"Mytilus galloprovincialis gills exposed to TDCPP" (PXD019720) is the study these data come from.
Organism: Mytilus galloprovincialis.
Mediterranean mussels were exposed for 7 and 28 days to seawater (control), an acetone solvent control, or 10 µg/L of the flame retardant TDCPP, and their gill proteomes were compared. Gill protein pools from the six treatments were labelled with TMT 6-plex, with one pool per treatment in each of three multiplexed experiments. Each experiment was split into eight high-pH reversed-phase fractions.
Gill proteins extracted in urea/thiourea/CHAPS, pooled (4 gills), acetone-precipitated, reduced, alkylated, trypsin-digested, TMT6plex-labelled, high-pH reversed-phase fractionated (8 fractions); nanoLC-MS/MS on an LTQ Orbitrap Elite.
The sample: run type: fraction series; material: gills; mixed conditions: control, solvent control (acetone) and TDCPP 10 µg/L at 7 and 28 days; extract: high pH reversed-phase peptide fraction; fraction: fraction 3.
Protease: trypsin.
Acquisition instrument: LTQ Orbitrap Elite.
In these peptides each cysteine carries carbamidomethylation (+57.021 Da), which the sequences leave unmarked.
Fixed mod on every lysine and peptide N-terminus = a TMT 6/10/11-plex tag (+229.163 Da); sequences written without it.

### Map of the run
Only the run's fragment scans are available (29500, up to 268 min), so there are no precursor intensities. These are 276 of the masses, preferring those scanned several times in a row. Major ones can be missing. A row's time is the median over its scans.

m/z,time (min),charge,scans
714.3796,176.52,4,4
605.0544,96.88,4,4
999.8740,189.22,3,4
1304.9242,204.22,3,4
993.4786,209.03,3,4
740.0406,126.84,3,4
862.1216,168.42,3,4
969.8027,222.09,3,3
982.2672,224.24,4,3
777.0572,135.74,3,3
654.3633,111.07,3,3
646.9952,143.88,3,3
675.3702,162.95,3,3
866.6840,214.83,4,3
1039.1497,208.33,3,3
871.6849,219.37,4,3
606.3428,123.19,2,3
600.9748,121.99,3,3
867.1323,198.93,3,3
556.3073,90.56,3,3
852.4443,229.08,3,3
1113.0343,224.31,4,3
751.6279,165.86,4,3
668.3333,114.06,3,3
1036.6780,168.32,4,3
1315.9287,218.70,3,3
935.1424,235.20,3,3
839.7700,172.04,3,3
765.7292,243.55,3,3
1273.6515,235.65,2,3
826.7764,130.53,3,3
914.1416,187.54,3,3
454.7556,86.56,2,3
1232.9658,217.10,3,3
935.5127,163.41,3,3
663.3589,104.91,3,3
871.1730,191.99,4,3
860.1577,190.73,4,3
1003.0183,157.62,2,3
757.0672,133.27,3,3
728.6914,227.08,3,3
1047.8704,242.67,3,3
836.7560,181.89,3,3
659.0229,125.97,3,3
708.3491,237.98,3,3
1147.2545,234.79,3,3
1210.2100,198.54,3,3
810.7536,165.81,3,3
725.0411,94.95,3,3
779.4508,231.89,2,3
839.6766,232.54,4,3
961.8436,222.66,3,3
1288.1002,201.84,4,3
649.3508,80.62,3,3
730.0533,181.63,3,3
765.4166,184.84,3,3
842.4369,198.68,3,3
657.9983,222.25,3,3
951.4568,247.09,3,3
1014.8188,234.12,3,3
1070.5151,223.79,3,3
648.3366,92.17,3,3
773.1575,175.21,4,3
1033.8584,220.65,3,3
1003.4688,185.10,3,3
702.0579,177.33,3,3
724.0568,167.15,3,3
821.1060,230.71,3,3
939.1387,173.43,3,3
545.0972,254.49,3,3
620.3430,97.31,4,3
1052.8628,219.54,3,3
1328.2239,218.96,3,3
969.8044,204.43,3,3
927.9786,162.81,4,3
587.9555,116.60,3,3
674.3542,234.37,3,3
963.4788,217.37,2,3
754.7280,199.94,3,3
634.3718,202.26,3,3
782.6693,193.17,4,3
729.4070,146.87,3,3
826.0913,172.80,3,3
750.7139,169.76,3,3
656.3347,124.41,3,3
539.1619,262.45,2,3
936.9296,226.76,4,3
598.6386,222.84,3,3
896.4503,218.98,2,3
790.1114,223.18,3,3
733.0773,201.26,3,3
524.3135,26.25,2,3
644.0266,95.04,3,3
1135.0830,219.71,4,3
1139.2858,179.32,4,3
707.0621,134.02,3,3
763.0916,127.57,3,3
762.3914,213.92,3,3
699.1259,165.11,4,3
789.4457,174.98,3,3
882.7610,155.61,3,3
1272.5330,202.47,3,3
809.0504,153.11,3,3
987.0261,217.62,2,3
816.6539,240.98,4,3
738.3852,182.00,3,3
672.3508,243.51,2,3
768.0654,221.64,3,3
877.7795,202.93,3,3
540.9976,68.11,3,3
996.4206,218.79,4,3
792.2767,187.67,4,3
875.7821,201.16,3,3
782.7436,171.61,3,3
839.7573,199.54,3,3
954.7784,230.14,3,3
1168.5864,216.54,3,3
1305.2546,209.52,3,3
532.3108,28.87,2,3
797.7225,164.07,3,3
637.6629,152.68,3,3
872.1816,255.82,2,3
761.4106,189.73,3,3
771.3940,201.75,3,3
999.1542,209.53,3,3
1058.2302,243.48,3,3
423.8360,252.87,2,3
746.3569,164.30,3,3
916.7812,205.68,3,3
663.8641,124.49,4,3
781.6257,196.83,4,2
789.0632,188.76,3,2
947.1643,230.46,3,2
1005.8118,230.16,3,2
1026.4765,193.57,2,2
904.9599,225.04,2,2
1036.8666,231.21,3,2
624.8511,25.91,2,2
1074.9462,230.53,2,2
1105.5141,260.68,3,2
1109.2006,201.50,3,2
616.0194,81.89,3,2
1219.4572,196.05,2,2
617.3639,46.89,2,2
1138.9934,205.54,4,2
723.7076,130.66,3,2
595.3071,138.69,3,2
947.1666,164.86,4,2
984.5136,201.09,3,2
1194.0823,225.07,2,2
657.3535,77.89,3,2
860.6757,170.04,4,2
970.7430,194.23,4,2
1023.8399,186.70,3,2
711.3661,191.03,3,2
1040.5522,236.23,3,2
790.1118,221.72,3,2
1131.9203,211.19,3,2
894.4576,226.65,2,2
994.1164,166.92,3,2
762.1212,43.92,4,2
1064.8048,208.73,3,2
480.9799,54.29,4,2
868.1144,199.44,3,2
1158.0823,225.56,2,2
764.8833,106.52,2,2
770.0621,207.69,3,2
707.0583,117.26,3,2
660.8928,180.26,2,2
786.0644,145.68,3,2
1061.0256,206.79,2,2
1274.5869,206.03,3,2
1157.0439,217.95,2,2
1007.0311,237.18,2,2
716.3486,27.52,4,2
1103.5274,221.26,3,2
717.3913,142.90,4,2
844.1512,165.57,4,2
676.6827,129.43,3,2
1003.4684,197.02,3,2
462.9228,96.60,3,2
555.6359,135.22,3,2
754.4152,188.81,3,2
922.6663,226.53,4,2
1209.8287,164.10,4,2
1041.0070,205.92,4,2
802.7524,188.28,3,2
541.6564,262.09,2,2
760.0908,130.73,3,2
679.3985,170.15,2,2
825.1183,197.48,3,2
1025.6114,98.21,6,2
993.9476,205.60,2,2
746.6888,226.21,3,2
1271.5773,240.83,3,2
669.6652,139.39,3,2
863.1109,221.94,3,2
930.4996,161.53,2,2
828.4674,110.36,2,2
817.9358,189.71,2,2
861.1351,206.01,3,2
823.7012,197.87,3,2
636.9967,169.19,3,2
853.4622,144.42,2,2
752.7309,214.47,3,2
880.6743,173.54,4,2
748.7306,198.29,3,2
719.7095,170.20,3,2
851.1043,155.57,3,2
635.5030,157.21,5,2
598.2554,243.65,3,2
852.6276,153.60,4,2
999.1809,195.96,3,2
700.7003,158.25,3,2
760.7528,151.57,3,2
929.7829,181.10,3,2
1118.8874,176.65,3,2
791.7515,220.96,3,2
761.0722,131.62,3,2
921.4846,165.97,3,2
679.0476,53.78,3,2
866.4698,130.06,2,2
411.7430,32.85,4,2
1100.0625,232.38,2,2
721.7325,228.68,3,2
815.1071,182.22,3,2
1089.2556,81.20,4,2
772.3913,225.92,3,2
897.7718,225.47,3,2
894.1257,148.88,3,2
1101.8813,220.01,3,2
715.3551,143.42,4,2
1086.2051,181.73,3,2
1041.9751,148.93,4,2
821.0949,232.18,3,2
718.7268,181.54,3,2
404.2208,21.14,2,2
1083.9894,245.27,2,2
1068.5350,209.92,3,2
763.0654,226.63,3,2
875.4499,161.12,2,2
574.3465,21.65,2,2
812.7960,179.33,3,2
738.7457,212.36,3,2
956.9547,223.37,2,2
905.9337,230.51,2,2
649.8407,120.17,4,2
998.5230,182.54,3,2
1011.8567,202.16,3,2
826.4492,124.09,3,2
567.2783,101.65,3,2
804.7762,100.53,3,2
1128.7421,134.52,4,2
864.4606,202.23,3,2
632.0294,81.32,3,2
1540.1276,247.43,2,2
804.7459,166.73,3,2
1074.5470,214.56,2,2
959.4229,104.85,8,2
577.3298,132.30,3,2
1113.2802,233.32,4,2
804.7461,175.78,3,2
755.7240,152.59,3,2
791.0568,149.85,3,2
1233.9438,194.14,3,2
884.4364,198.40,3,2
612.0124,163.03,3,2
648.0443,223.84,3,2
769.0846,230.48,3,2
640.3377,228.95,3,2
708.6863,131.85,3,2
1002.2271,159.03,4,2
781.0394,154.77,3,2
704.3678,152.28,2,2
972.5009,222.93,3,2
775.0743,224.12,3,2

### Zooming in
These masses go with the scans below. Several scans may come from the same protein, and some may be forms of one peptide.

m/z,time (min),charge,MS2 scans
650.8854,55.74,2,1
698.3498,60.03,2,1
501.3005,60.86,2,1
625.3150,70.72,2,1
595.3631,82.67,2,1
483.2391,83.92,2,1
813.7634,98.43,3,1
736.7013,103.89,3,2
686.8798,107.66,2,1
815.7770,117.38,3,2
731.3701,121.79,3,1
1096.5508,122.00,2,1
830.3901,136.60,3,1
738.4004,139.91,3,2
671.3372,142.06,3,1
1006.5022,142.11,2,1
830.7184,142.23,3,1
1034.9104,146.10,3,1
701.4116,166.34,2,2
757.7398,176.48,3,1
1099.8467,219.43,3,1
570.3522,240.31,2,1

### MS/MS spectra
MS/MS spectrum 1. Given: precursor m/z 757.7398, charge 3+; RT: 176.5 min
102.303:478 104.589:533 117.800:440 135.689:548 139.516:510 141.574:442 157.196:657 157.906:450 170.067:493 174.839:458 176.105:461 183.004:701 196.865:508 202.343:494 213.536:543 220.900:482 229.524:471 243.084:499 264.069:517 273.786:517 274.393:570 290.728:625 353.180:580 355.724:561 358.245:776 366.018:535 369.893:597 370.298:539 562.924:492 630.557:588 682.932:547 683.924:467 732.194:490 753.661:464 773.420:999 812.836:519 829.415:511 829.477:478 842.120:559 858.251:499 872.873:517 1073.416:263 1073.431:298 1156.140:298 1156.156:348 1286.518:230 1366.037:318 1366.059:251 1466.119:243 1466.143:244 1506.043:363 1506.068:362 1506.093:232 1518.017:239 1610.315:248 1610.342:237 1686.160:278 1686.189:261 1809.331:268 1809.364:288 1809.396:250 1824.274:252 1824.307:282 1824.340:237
Matches:
* DLDISVGVVDVTENPGLSGR (confidence 60%)
* something else (confidence 40%)
Assignments: 773.420 [b5], 829.415 [y8]

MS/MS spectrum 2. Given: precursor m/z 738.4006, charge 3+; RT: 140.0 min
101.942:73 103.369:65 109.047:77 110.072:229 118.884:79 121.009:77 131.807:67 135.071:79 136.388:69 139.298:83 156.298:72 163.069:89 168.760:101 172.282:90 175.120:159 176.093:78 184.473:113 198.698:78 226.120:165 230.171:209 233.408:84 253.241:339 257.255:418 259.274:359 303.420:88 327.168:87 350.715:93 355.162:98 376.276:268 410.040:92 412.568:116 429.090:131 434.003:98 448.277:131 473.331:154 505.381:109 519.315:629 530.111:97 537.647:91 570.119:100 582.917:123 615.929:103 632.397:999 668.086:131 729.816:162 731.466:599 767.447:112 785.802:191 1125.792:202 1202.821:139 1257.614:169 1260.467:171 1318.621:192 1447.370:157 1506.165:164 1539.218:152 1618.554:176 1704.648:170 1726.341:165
Matches:
* FAALVPQEEELDEHK (confidence 90%)
Assignments: 110.072 [imm(H)], 230.171 [intact tag], 355.162 [int. PQE], 376.276 [y1], 448.277 [b2], 519.315 [b3], 632.397 [b4], 731.466 [b5], 1257.614 [y8]

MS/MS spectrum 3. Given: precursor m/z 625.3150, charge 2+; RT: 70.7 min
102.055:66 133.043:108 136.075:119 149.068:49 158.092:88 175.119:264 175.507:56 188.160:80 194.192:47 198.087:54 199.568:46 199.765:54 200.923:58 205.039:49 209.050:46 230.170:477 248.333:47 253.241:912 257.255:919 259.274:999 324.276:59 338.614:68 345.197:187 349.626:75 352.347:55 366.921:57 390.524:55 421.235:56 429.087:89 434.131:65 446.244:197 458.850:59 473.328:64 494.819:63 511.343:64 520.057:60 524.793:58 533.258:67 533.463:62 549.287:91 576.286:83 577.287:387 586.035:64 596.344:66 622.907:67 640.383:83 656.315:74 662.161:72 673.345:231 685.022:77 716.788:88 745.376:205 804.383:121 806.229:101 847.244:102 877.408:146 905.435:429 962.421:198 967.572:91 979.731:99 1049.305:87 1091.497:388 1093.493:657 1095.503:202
Matches:
* DTMPACGIR (confidence 99%)
Assignments: 133.043 [imm(C(cam))], 158.092 [y1-NH3], 175.119 [y1], 230.170 [intact tag], 345.197 [b1], 446.244 [b2], 549.287 [a3], 576.286 [y5], 577.287 [b3], 673.345 [y6], 745.376 [b5], 804.383 [y7], 905.435 [y8], 962.421 [b7]

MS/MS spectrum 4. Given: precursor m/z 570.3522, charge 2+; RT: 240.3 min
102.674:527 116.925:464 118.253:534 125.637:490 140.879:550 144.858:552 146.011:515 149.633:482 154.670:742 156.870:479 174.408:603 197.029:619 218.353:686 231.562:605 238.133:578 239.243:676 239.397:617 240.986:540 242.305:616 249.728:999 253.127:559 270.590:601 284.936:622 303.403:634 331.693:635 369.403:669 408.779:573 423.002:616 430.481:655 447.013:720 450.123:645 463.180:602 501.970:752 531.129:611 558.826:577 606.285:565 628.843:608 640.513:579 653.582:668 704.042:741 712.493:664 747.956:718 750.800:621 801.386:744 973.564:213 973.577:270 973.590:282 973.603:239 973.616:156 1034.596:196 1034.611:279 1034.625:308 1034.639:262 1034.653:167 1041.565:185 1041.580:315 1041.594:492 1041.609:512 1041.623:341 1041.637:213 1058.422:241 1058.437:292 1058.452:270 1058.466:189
Matches: no confident match

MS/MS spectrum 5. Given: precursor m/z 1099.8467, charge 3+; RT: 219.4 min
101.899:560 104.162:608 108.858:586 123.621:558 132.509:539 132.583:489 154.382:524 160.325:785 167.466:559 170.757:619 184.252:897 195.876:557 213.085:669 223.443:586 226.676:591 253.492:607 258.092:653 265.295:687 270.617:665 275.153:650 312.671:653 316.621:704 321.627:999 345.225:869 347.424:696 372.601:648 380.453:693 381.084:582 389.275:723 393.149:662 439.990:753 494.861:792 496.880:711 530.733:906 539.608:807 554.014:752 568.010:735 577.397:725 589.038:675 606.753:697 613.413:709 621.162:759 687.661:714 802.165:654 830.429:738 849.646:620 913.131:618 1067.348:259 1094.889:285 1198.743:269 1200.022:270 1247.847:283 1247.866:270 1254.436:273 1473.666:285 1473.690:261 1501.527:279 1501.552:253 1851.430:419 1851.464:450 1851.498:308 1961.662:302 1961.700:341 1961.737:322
Matches: no peptide assigned

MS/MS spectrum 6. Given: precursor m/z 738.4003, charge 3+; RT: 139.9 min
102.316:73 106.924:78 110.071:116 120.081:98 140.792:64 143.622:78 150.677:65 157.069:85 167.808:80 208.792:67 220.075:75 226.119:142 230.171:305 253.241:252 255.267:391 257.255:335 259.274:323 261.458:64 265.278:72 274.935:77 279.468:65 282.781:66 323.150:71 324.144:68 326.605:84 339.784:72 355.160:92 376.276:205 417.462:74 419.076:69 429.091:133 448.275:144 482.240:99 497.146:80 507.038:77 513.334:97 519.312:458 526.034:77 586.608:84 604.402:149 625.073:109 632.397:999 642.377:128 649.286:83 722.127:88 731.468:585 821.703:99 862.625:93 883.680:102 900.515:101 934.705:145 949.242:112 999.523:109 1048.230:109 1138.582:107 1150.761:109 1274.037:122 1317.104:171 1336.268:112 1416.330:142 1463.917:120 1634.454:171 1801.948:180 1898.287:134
Same precursor as scan 2 and at about the same time. Shared peaks include that scan's b2, b3, b4, b5 and y1.
Matches:
* FAALVPQEEELDEHK (confidence 99%)
Assignments: 110.071 [imm(H)], 120.081 [imm(F)], 230.171 [intact tag], 355.160 [int. PQE], 376.276 [y1], 448.275 [b2], 513.334 [y2], 519.312 [b3], 604.402 [a4], 632.397 [b4], 642.377 [y3], 731.468 [b5], 999.523 [y6]

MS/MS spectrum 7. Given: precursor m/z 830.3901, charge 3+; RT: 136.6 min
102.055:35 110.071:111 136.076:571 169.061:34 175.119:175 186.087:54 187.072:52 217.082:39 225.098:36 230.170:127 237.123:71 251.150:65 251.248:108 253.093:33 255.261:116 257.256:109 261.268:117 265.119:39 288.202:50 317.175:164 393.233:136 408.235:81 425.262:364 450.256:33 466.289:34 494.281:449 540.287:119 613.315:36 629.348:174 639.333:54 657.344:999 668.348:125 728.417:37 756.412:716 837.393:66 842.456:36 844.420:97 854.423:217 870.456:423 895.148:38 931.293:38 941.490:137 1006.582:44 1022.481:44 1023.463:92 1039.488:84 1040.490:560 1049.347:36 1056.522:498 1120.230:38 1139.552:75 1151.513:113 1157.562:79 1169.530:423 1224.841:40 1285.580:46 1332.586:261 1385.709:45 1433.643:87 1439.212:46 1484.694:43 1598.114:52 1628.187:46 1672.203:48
Matches:
* YTYVNADTYEGEWQDHLR (confidence 99%)
Assignments: 102.055 [imm(E)], 110.071 [imm(H)], 136.076 [imm(Y)], 175.119 [y1], 186.087 [int. NA], 187.072 [int. AD], 217.082 [int. DT], 225.098 [int. DH-CO], 230.170 [intact tag], 237.123 [int. TY-CO], 251.150 [int. HL], 253.093 [int. DH], 265.119 [int. TY], 288.202 [y2], 393.233 [b1], 408.235 [y3-NH3], 425.262 [y3], 466.289 [a2], 494.281 [b2], 540.287 [y4], 629.348 [a3], 639.333 [b3-H2O], 657.344 [b3], 668.348 [y5], 728.417 [a4], 756.412 [b4], 837.393 [y6-NH3], 842.456 [a5], 854.423 [y6], 870.456 [b5], 941.490 [b6], 1022.481 [y8-H2O], 1023.463 [y8-NH3], 1039.488 [b7-NH3], 1040.490 [y8], 1056.522 [b7], 1139.552 [b8-H2O], 1151.513 [y9-H2O], 1157.562 [b8], 1169.530 [y9], 1332.586 [y10], 1433.643 [y11]

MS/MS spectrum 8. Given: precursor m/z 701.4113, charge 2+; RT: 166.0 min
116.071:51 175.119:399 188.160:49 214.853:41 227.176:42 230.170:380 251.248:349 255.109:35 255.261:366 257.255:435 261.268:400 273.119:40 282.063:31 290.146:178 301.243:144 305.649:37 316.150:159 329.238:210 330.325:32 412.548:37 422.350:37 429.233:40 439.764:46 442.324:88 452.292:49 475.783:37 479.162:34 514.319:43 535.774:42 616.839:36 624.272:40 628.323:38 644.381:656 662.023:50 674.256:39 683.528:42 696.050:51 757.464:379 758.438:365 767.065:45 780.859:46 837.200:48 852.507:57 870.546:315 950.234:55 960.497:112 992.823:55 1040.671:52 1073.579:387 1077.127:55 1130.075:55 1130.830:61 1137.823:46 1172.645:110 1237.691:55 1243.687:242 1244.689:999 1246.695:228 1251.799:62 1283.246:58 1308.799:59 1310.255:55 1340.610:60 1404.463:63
Matches:
* VISDILLEDR (confidence 99%)
Assignments: 175.119 [y1], 230.170 [intact tag], 273.119 [y2-NH3], 290.146 [y2], 301.243 [a1], 316.150 [int. ISD], 329.238 [b1], 429.233 [int. ISDI], 442.324 [b2], 628.323 [y5-NH3], 644.381 [b4], 757.464 [b5], 758.438 [y6], 870.546 [b6], 960.497 [y8], 1073.579 [y9]

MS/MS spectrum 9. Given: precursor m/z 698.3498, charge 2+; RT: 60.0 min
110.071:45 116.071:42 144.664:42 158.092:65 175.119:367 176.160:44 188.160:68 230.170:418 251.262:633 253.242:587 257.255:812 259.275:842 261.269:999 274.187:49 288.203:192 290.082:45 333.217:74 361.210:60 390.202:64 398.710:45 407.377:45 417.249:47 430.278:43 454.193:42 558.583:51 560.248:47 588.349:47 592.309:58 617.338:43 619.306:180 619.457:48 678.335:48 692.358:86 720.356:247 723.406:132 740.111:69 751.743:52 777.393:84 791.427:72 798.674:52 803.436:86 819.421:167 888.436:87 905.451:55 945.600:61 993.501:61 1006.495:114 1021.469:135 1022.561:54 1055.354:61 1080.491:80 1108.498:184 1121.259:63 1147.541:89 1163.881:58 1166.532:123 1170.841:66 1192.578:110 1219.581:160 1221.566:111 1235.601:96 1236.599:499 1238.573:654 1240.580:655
Matches:
* CTQTVCEIR (confidence 99%)
Assignments: 158.092 [y1-NH3], 175.119 [y1], 230.170 [intact tag], 288.203 [y2], 390.202 [b1], 417.249 [y3], 560.248 [y4-NH3], 619.306 [b3], 692.358 [a4], 720.356 [b4], 777.393 [y6], 791.427 [a5], 819.421 [b5], 888.436 [y7-NH3], 905.451 [y7], 1006.495 [y8], 1108.498 [b7], 1221.566 [b8]

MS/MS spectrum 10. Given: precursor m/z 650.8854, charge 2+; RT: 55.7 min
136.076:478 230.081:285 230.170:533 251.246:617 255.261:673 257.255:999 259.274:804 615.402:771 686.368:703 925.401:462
Matches:
* AGAAADPAAK (confidence 60%)
* something else (confidence 40%)
Assignments: 230.170 [intact tag], 615.402 [y4], 686.368 [b6]

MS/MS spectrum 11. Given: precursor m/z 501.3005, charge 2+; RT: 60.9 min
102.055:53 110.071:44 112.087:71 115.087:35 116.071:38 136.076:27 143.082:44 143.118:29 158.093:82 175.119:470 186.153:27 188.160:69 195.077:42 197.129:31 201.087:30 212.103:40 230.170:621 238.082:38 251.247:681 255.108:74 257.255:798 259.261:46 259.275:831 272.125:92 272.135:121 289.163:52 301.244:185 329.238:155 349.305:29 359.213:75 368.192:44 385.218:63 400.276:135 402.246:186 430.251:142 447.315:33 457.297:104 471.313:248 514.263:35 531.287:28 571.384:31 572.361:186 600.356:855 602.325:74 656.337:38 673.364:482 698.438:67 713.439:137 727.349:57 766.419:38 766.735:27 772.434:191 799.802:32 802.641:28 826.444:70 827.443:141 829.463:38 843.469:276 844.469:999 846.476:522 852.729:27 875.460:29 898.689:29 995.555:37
Matches:
* VAAELNR (confidence 99%)
Assignments: 102.055 [imm(E)], 112.087 [imm(R-NH3)], 158.093 [y1-NH3], 175.119 [y1], 230.170 [intact tag], 272.125 [int. AAE], 272.135 [y2-NH3], 289.163 [y2], 301.244 [a1], 329.238 [b1], 385.218 [y3-NH3], 400.276 [b2], 402.246 [y3], 471.313 [b3], 514.263 [y4-NH3], 531.287 [y4], 572.361 [a4], 600.356 [b4], 602.325 [y5], 656.337 [y6-NH3], 673.364 [y6], 713.439 [b5]

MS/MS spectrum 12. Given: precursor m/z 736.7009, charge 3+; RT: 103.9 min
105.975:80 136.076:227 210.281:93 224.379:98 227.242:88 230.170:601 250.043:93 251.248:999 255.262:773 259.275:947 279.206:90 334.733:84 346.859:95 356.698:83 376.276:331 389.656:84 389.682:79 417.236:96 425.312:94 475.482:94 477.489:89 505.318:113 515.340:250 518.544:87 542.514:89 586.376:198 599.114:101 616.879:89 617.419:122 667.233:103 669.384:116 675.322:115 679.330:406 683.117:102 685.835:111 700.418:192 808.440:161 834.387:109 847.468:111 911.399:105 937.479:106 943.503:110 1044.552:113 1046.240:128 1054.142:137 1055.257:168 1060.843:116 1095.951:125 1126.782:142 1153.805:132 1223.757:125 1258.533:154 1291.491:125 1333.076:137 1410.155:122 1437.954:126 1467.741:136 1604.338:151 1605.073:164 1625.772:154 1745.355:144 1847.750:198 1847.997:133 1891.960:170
Matches:
* ATLANQDTYEGM[Oxidation]YEK (confidence 90%)
Assignments: 136.076 [imm(Y)], 230.170 [intact tag], 376.276 [y1], 505.318 [y2], 515.340 [b3], 586.376 [b4], 700.418 [b5], 808.440 [y5-CH4SO], 937.479 [y6-CH4SO], 943.503 [b7], 1044.552 [b8]

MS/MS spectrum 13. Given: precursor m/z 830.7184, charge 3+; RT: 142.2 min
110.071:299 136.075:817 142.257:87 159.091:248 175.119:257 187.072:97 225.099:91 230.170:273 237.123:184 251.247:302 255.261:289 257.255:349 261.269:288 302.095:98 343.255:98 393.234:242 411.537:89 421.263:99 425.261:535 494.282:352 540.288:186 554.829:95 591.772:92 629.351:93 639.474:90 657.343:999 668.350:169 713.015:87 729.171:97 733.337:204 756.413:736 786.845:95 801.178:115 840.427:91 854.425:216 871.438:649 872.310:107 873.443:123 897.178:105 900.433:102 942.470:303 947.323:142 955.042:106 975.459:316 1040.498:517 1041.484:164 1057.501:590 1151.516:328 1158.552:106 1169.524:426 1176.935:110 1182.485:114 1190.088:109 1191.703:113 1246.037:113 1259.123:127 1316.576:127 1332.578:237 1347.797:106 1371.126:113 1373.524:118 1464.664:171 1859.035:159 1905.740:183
Relative to scan 7, the neutral mass is about 0.98 Da heavier. The peaks in common include scan 7's b4, y1, y3, y4, y5, y6, y8 and y9. Moved by the same mass: that scan's b5 to 871.438, b6 to 942.470, b7 to 1057.501, b8 to 1158.552.
Matches:
* YTYVN[Deamidated]ADTYEGEWQDHLR (confidence 99%)
Assignments: 110.071 [imm(H)], 136.075 [imm(Y)], 159.091 [imm(W)], 175.119 [y1], 187.072 [int. N[Deamidated]A], 230.170 [intact tag], 302.095 [int. N[Deamidated]AD], 393.234 [b1], 425.261 [y3], 494.282 [b2], 540.288 [y4], 629.351 [a3], 657.343 [b3], 668.350 [y5], 756.413 [b4], 854.425 [y6], 871.438 [b5], 942.470 [b6], 1040.498 [y8], 1057.501 [b7], 1151.516 [y9-H2O], 1158.552 [b8], 1169.524 [y9]

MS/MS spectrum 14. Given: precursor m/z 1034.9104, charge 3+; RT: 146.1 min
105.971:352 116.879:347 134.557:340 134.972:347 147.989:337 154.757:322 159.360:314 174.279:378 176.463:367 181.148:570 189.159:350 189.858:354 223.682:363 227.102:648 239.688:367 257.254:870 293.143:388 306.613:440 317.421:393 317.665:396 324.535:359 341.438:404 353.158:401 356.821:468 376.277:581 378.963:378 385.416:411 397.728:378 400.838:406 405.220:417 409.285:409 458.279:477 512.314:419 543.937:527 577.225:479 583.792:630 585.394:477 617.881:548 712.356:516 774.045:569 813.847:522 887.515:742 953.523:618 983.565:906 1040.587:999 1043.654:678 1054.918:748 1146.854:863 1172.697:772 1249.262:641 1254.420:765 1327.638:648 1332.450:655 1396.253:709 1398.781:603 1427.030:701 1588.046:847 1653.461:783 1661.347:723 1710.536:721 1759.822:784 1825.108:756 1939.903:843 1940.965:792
Matches:
* VEIKDEPEPEPEVLGPPNGLEK (confidence 90%)
Assignments: 376.277 [y1], 458.279 [b2], 983.565 [y7], 1040.587 [y8], 1043.654 [b5], 1172.697 [b6], 1398.781 [b8]

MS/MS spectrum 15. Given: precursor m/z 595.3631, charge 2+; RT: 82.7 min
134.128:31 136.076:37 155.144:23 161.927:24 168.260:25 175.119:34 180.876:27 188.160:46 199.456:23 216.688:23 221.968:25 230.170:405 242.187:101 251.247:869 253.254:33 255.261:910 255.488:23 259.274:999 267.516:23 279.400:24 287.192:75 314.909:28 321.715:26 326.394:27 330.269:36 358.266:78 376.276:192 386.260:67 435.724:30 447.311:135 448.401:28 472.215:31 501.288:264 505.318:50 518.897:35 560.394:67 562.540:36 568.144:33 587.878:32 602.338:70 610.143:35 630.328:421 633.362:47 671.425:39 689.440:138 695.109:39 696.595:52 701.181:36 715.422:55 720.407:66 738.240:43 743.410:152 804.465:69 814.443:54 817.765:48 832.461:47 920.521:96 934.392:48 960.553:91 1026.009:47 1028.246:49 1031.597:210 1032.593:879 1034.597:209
Matches:
* GVDEIAK (confidence 90%)
Assignments: 230.170 [intact tag], 287.192 [b1], 358.266 [a2], 376.276 [y1], 386.260 [b2], 447.311 [y2], 501.288 [b3], 560.394 [y3], 602.338 [a4], 630.328 [b4], 671.425 [y4-H2O], 689.440 [y4], 715.422 [a5], 743.410 [b5], 804.465 [y5], 814.443 [b6]

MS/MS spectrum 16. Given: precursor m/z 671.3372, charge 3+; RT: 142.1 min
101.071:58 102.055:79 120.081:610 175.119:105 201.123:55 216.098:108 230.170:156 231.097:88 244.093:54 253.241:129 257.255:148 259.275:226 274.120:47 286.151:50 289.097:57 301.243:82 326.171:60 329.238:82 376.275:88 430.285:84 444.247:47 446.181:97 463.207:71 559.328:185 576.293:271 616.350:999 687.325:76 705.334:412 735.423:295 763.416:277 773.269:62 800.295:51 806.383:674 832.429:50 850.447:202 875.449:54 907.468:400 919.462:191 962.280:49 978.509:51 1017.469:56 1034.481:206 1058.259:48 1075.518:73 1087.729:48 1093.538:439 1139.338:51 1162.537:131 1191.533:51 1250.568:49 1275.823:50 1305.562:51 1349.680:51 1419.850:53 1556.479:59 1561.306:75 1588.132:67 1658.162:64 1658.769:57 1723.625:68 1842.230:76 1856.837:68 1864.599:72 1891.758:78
Matches:
* VTEGFSGADLTEICQR (confidence 99%)
Assignments: 101.071 [imm(Q)], 102.055 [imm(E)], 120.081 [imm(F)], 175.119 [y1], 216.098 [int. SGA], 230.170 [intact tag], 231.097 [int. TE], 244.093 [int. GAD], 274.120 [int. IC], 286.151 [y2-NH3], 289.097 [int. CQ], 301.243 [a1], 329.238 [b1], 430.285 [b2], 446.181 [y3-NH3], 463.207 [y3], 559.328 [b3], 576.293 [y4], 616.350 [b4], 687.325 [y5-H2O], 705.334 [y5], 735.423 [a5], 763.416 [b5], 806.383 [y6], 832.429 [b6-H2O], 850.447 [b6], 907.468 [b7], 919.462 [y7], 978.509 [b8], 1017.469 [y8-NH3], 1034.481 [y8], 1075.518 [b9-H2O], 1093.538 [b9], 1162.537 [y10]

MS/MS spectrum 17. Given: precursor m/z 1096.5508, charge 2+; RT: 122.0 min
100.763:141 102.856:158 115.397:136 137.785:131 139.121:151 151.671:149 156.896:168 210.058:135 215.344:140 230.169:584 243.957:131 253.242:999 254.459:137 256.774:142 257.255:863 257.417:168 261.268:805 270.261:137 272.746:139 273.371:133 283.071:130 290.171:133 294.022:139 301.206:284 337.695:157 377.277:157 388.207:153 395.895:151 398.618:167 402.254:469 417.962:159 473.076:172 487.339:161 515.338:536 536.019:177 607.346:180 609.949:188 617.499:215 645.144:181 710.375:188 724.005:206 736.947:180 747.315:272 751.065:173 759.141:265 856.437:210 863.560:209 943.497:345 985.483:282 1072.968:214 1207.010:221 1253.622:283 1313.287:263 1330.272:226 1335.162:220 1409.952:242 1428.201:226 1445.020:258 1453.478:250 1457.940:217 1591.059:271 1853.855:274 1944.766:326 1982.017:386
Matches:
* ATLANQDTYEGMYEK (confidence 90%)
Assignments: 230.169 [intact tag], 301.206 [b1], 402.254 [b2], 487.339 [a3], 515.338 [b3], 856.437 [y5], 943.497 [b7], 985.483 [y6]

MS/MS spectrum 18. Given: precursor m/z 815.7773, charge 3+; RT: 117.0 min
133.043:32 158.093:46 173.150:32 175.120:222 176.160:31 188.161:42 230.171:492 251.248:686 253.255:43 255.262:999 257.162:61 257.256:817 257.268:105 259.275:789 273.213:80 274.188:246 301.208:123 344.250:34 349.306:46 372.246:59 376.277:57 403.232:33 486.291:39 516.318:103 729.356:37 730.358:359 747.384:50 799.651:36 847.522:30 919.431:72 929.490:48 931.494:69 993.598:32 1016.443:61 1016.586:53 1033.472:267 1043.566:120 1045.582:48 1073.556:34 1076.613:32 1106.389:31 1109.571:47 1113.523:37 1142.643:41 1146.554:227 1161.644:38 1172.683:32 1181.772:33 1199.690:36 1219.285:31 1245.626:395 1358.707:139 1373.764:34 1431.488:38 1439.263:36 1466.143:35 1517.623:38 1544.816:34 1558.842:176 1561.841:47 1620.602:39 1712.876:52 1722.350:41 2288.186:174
Matches:
* AANEDKIVINNCELEVR (confidence 99%)
Assignments: 133.043 [imm(C(cam))], 158.093 [y1-NH3], 175.120 [y1], 230.171 [intact tag], 257.162 [y2-NH3], 273.213 [a1], 274.188 [y2], 301.208 [b1], 344.250 [a2], 372.246 [b2], 403.232 [y3], 486.291 [b3], 516.318 [y4], 730.358 [b5], 919.431 [y7], 1016.443 [y8-NH3], 1033.472 [y8], 1146.554 [y9], 1245.626 [y10], 1358.707 [y11]

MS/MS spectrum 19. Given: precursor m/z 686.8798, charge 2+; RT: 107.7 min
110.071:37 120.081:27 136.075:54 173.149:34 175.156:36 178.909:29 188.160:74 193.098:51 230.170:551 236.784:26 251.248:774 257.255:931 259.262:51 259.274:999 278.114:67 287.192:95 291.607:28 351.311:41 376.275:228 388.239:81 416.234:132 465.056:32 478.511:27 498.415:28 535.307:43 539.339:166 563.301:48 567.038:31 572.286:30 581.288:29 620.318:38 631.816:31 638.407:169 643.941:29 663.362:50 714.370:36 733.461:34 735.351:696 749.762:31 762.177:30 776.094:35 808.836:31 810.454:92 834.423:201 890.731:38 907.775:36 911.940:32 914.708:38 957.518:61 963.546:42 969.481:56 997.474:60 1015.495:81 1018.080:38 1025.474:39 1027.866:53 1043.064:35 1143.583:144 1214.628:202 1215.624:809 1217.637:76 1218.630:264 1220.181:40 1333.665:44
Matches:
* GEFGDVYK (confidence 99%)
Assignments: 120.081 [imm(F)], 136.075 [imm(Y)], 230.170 [intact tag], 287.192 [b1], 376.275 [y1], 388.239 [a2], 416.234 [b2], 535.307 [a3], 539.339 [y2], 563.301 [b3], 620.318 [b4], 638.407 [y3], 735.351 [b5], 810.454 [y5], 834.423 [b6], 957.518 [y6], 969.481 [a7], 997.474 [b7]

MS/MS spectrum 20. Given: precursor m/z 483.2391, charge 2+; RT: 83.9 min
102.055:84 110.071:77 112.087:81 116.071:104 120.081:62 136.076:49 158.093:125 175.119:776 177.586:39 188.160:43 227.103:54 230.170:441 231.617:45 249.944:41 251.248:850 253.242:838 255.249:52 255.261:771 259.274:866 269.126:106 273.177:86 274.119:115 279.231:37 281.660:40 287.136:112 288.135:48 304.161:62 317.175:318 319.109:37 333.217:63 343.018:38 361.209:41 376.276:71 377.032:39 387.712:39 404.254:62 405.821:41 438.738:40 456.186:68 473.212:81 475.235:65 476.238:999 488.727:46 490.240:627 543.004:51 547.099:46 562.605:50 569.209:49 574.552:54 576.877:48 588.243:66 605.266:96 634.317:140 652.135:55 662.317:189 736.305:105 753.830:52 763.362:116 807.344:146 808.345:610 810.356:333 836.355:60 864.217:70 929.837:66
Matches: no reliable match

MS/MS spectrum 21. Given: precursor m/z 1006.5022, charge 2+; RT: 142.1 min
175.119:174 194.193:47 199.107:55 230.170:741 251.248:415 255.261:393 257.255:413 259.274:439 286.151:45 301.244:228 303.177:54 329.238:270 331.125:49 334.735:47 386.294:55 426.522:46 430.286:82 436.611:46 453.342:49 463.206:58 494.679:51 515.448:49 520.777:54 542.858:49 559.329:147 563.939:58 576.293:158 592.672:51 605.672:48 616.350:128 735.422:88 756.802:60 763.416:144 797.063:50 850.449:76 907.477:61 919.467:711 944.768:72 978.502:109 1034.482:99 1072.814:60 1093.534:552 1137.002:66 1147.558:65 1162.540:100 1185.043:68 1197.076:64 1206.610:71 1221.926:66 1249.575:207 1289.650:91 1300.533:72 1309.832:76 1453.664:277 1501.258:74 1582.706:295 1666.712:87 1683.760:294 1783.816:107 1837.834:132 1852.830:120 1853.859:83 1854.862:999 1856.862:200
The same neutral mass as scan 16, at another charge and at about the same time. Shared peaks include scan 16's b8, b9, y1, y3, y4, y7, y8 and y10.
Matches:
* VTEGFSGADLTEICQR (confidence 99%)
Assignments: 175.119 [y1], 230.170 [intact tag], 286.151 [y2-NH3], 301.244 [a1], 303.177 [y2], 329.238 [b1], 331.125 [int. SGAD], 430.286 [b2], 463.206 [y3], 559.329 [b3], 576.293 [y4], 616.350 [b4], 735.422 [a5], 763.416 [b5], 850.449 [b6], 907.477 [b7], 919.467 [y7], 978.502 [b8], 1034.482 [y8], 1093.534 [b9], 1162.540 [y10], 1206.610 [b10], 1249.575 [y11], 1289.650 [b11-H2O], 1453.664 [y13], 1582.706 [y14], 1666.712 [y15-NH3], 1683.760 [y15]

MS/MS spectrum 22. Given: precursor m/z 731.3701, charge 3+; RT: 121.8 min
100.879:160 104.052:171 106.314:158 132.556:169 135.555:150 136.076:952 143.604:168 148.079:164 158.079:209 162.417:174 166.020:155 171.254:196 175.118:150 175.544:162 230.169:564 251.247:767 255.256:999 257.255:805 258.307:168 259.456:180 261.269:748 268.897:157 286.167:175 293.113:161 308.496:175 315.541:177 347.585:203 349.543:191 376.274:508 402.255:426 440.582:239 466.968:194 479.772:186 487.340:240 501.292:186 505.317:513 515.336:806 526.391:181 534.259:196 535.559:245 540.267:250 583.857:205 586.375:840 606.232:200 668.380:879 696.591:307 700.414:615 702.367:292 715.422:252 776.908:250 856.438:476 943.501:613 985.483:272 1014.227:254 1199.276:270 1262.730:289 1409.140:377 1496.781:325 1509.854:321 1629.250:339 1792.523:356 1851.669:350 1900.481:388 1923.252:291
Same neutral mass as scan 17, in a different charge state and at about the same time. The peaks in common include scan 17's b2, b3, b7, y5 and y6.
Matches:
* ATLANQDTYEGMYEK (confidence 99%)
Assignments: 104.052 [imm(M)], 136.076 [imm(Y)], 230.169 [intact tag], 376.274 [y1], 402.255 [b2], 487.340 [a3], 505.317 [y2], 515.336 [b3], 586.375 [b4], 668.380 [y3], 700.414 [b5], 856.438 [y5], 943.501 [b7], 985.483 [y6]

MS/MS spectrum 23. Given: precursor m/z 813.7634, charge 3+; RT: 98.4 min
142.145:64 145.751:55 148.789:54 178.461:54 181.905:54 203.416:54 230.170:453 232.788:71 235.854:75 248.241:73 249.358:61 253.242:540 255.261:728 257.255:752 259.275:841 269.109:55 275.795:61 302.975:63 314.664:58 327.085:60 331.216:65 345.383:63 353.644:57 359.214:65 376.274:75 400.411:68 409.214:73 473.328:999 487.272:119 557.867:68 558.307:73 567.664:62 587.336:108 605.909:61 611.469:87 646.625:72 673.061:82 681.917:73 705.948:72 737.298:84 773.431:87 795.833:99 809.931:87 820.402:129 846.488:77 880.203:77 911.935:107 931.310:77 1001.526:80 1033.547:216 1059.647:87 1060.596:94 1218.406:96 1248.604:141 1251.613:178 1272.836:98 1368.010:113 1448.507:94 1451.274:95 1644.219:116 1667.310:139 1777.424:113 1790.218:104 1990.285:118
Matches:
* EQAFDKNDPYANDPK (confidence 99%)
Assignments: 230.170 [intact tag], 331.216 [a1], 359.214 [b1], 376.274 [y1], 473.328 [y2], 487.272 [b2], 558.307 [b3], 773.431 [y5], 820.402 [b5], 1033.547 [y7]

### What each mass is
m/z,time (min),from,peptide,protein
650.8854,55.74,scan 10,AGAAADPAAK (uncertain),"DNA helicase (A0A8B6G8E2), if the peptide is right"
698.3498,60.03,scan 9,CTQTVCEIR,Receptor-interacting serine/threonine-protein kinase 5 (A0A8B6D3Z5)
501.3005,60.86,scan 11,VAAELNR,Receptor-interacting serine/threonine-protein kinase 5 (A0A8B6D3Z5)
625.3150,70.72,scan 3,DTMPACGIR,RNA helicase (A0A8B6C6W9)
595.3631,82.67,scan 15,GVDEIAK,Receptor-interacting serine/threonine-protein kinase 5 (A0A8B6D3Z5)
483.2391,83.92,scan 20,unlabelled,-
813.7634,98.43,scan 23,EQAFDKNDPYANDPK,Sulfite oxidase (A0A8B6CNQ4)
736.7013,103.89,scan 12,ATLANQDTYEGM[Oxidation]YEK,Radial spoke head 1 homolog (A0A8B6D4J4)
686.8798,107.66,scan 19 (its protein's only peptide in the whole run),GEFGDVYK,Tyrosine-protein kinase (A0A8B6C3T8) (rests on one peptide)
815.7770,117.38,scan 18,AANEDKIVINNCELEVR,Lupus La protein (A0A8B6G660)
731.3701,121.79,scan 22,ATLANQDTYEGMYEK,Radial spoke head 1 homolog (A0A8B6D4J4)
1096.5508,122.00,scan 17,ATLANQDTYEGMYEK,Radial spoke head 1 homolog (A0A8B6D4J4)
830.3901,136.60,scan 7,YTYVNADTYEGEWQDHLR,Radial spoke head 1 homolog (A0A8B6D4J4)
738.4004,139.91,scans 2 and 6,FAALVPQEEELDEHK,DNA helicase (A0A8B6G8E2)
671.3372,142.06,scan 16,VTEGFSGADLTEICQR,Transitional endoplasmic reticulum ATPase (A0A8B6DJV9)
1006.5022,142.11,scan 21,VTEGFSGADLTEICQR,Transitional endoplasmic reticulum ATPase (A0A8B6DJV9)
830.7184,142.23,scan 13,YTYVN[Deamidated]ADTYEGEWQDHLR,Radial spoke head 1 homolog (A0A8B6D4J4)
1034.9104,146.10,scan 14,VEIKDEPEPEPEVLGPPNGLEK,Lupus La protein (A0A8B6G660)
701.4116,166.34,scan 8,VISDILLEDR,Receptor-interacting serine/threonine-protein kinase 5 (A0A8B6D3Z5)
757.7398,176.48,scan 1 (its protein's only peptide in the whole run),DLDISVGVVDVTENPGLSGR (uncertain),"Thioredoxin domain-containing protein (A0A8B6HDX1), if the peptide is right (rests on one peptide)"
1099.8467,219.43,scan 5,unlabelled,-
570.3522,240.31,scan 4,unlabelled,-

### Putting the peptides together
- Scans 7, 12, 13, 17 and 22: 2 peptides of Radial spoke head 1 homolog (MGAL_10B001811, A0A8B6D4J4). These scans cover residues 36-50 and 105-122 of its 307 residues.
- Scans 8, 9, 11 and 15: 4 peptides of Receptor-interacting serine/threonine-protein kinase 5 (MGAL_10B022199, A0A8B6D3Z5). These scans cover residues 158-166, 487-493, 611-617 and 723-732 of its 965 residues.
- Scans 14 and 18: 2 peptides of Lupus La protein (MGAL_10B084019, A0A8B6G660). These scans cover residues 34-55 and 331-347 of its 416 residues.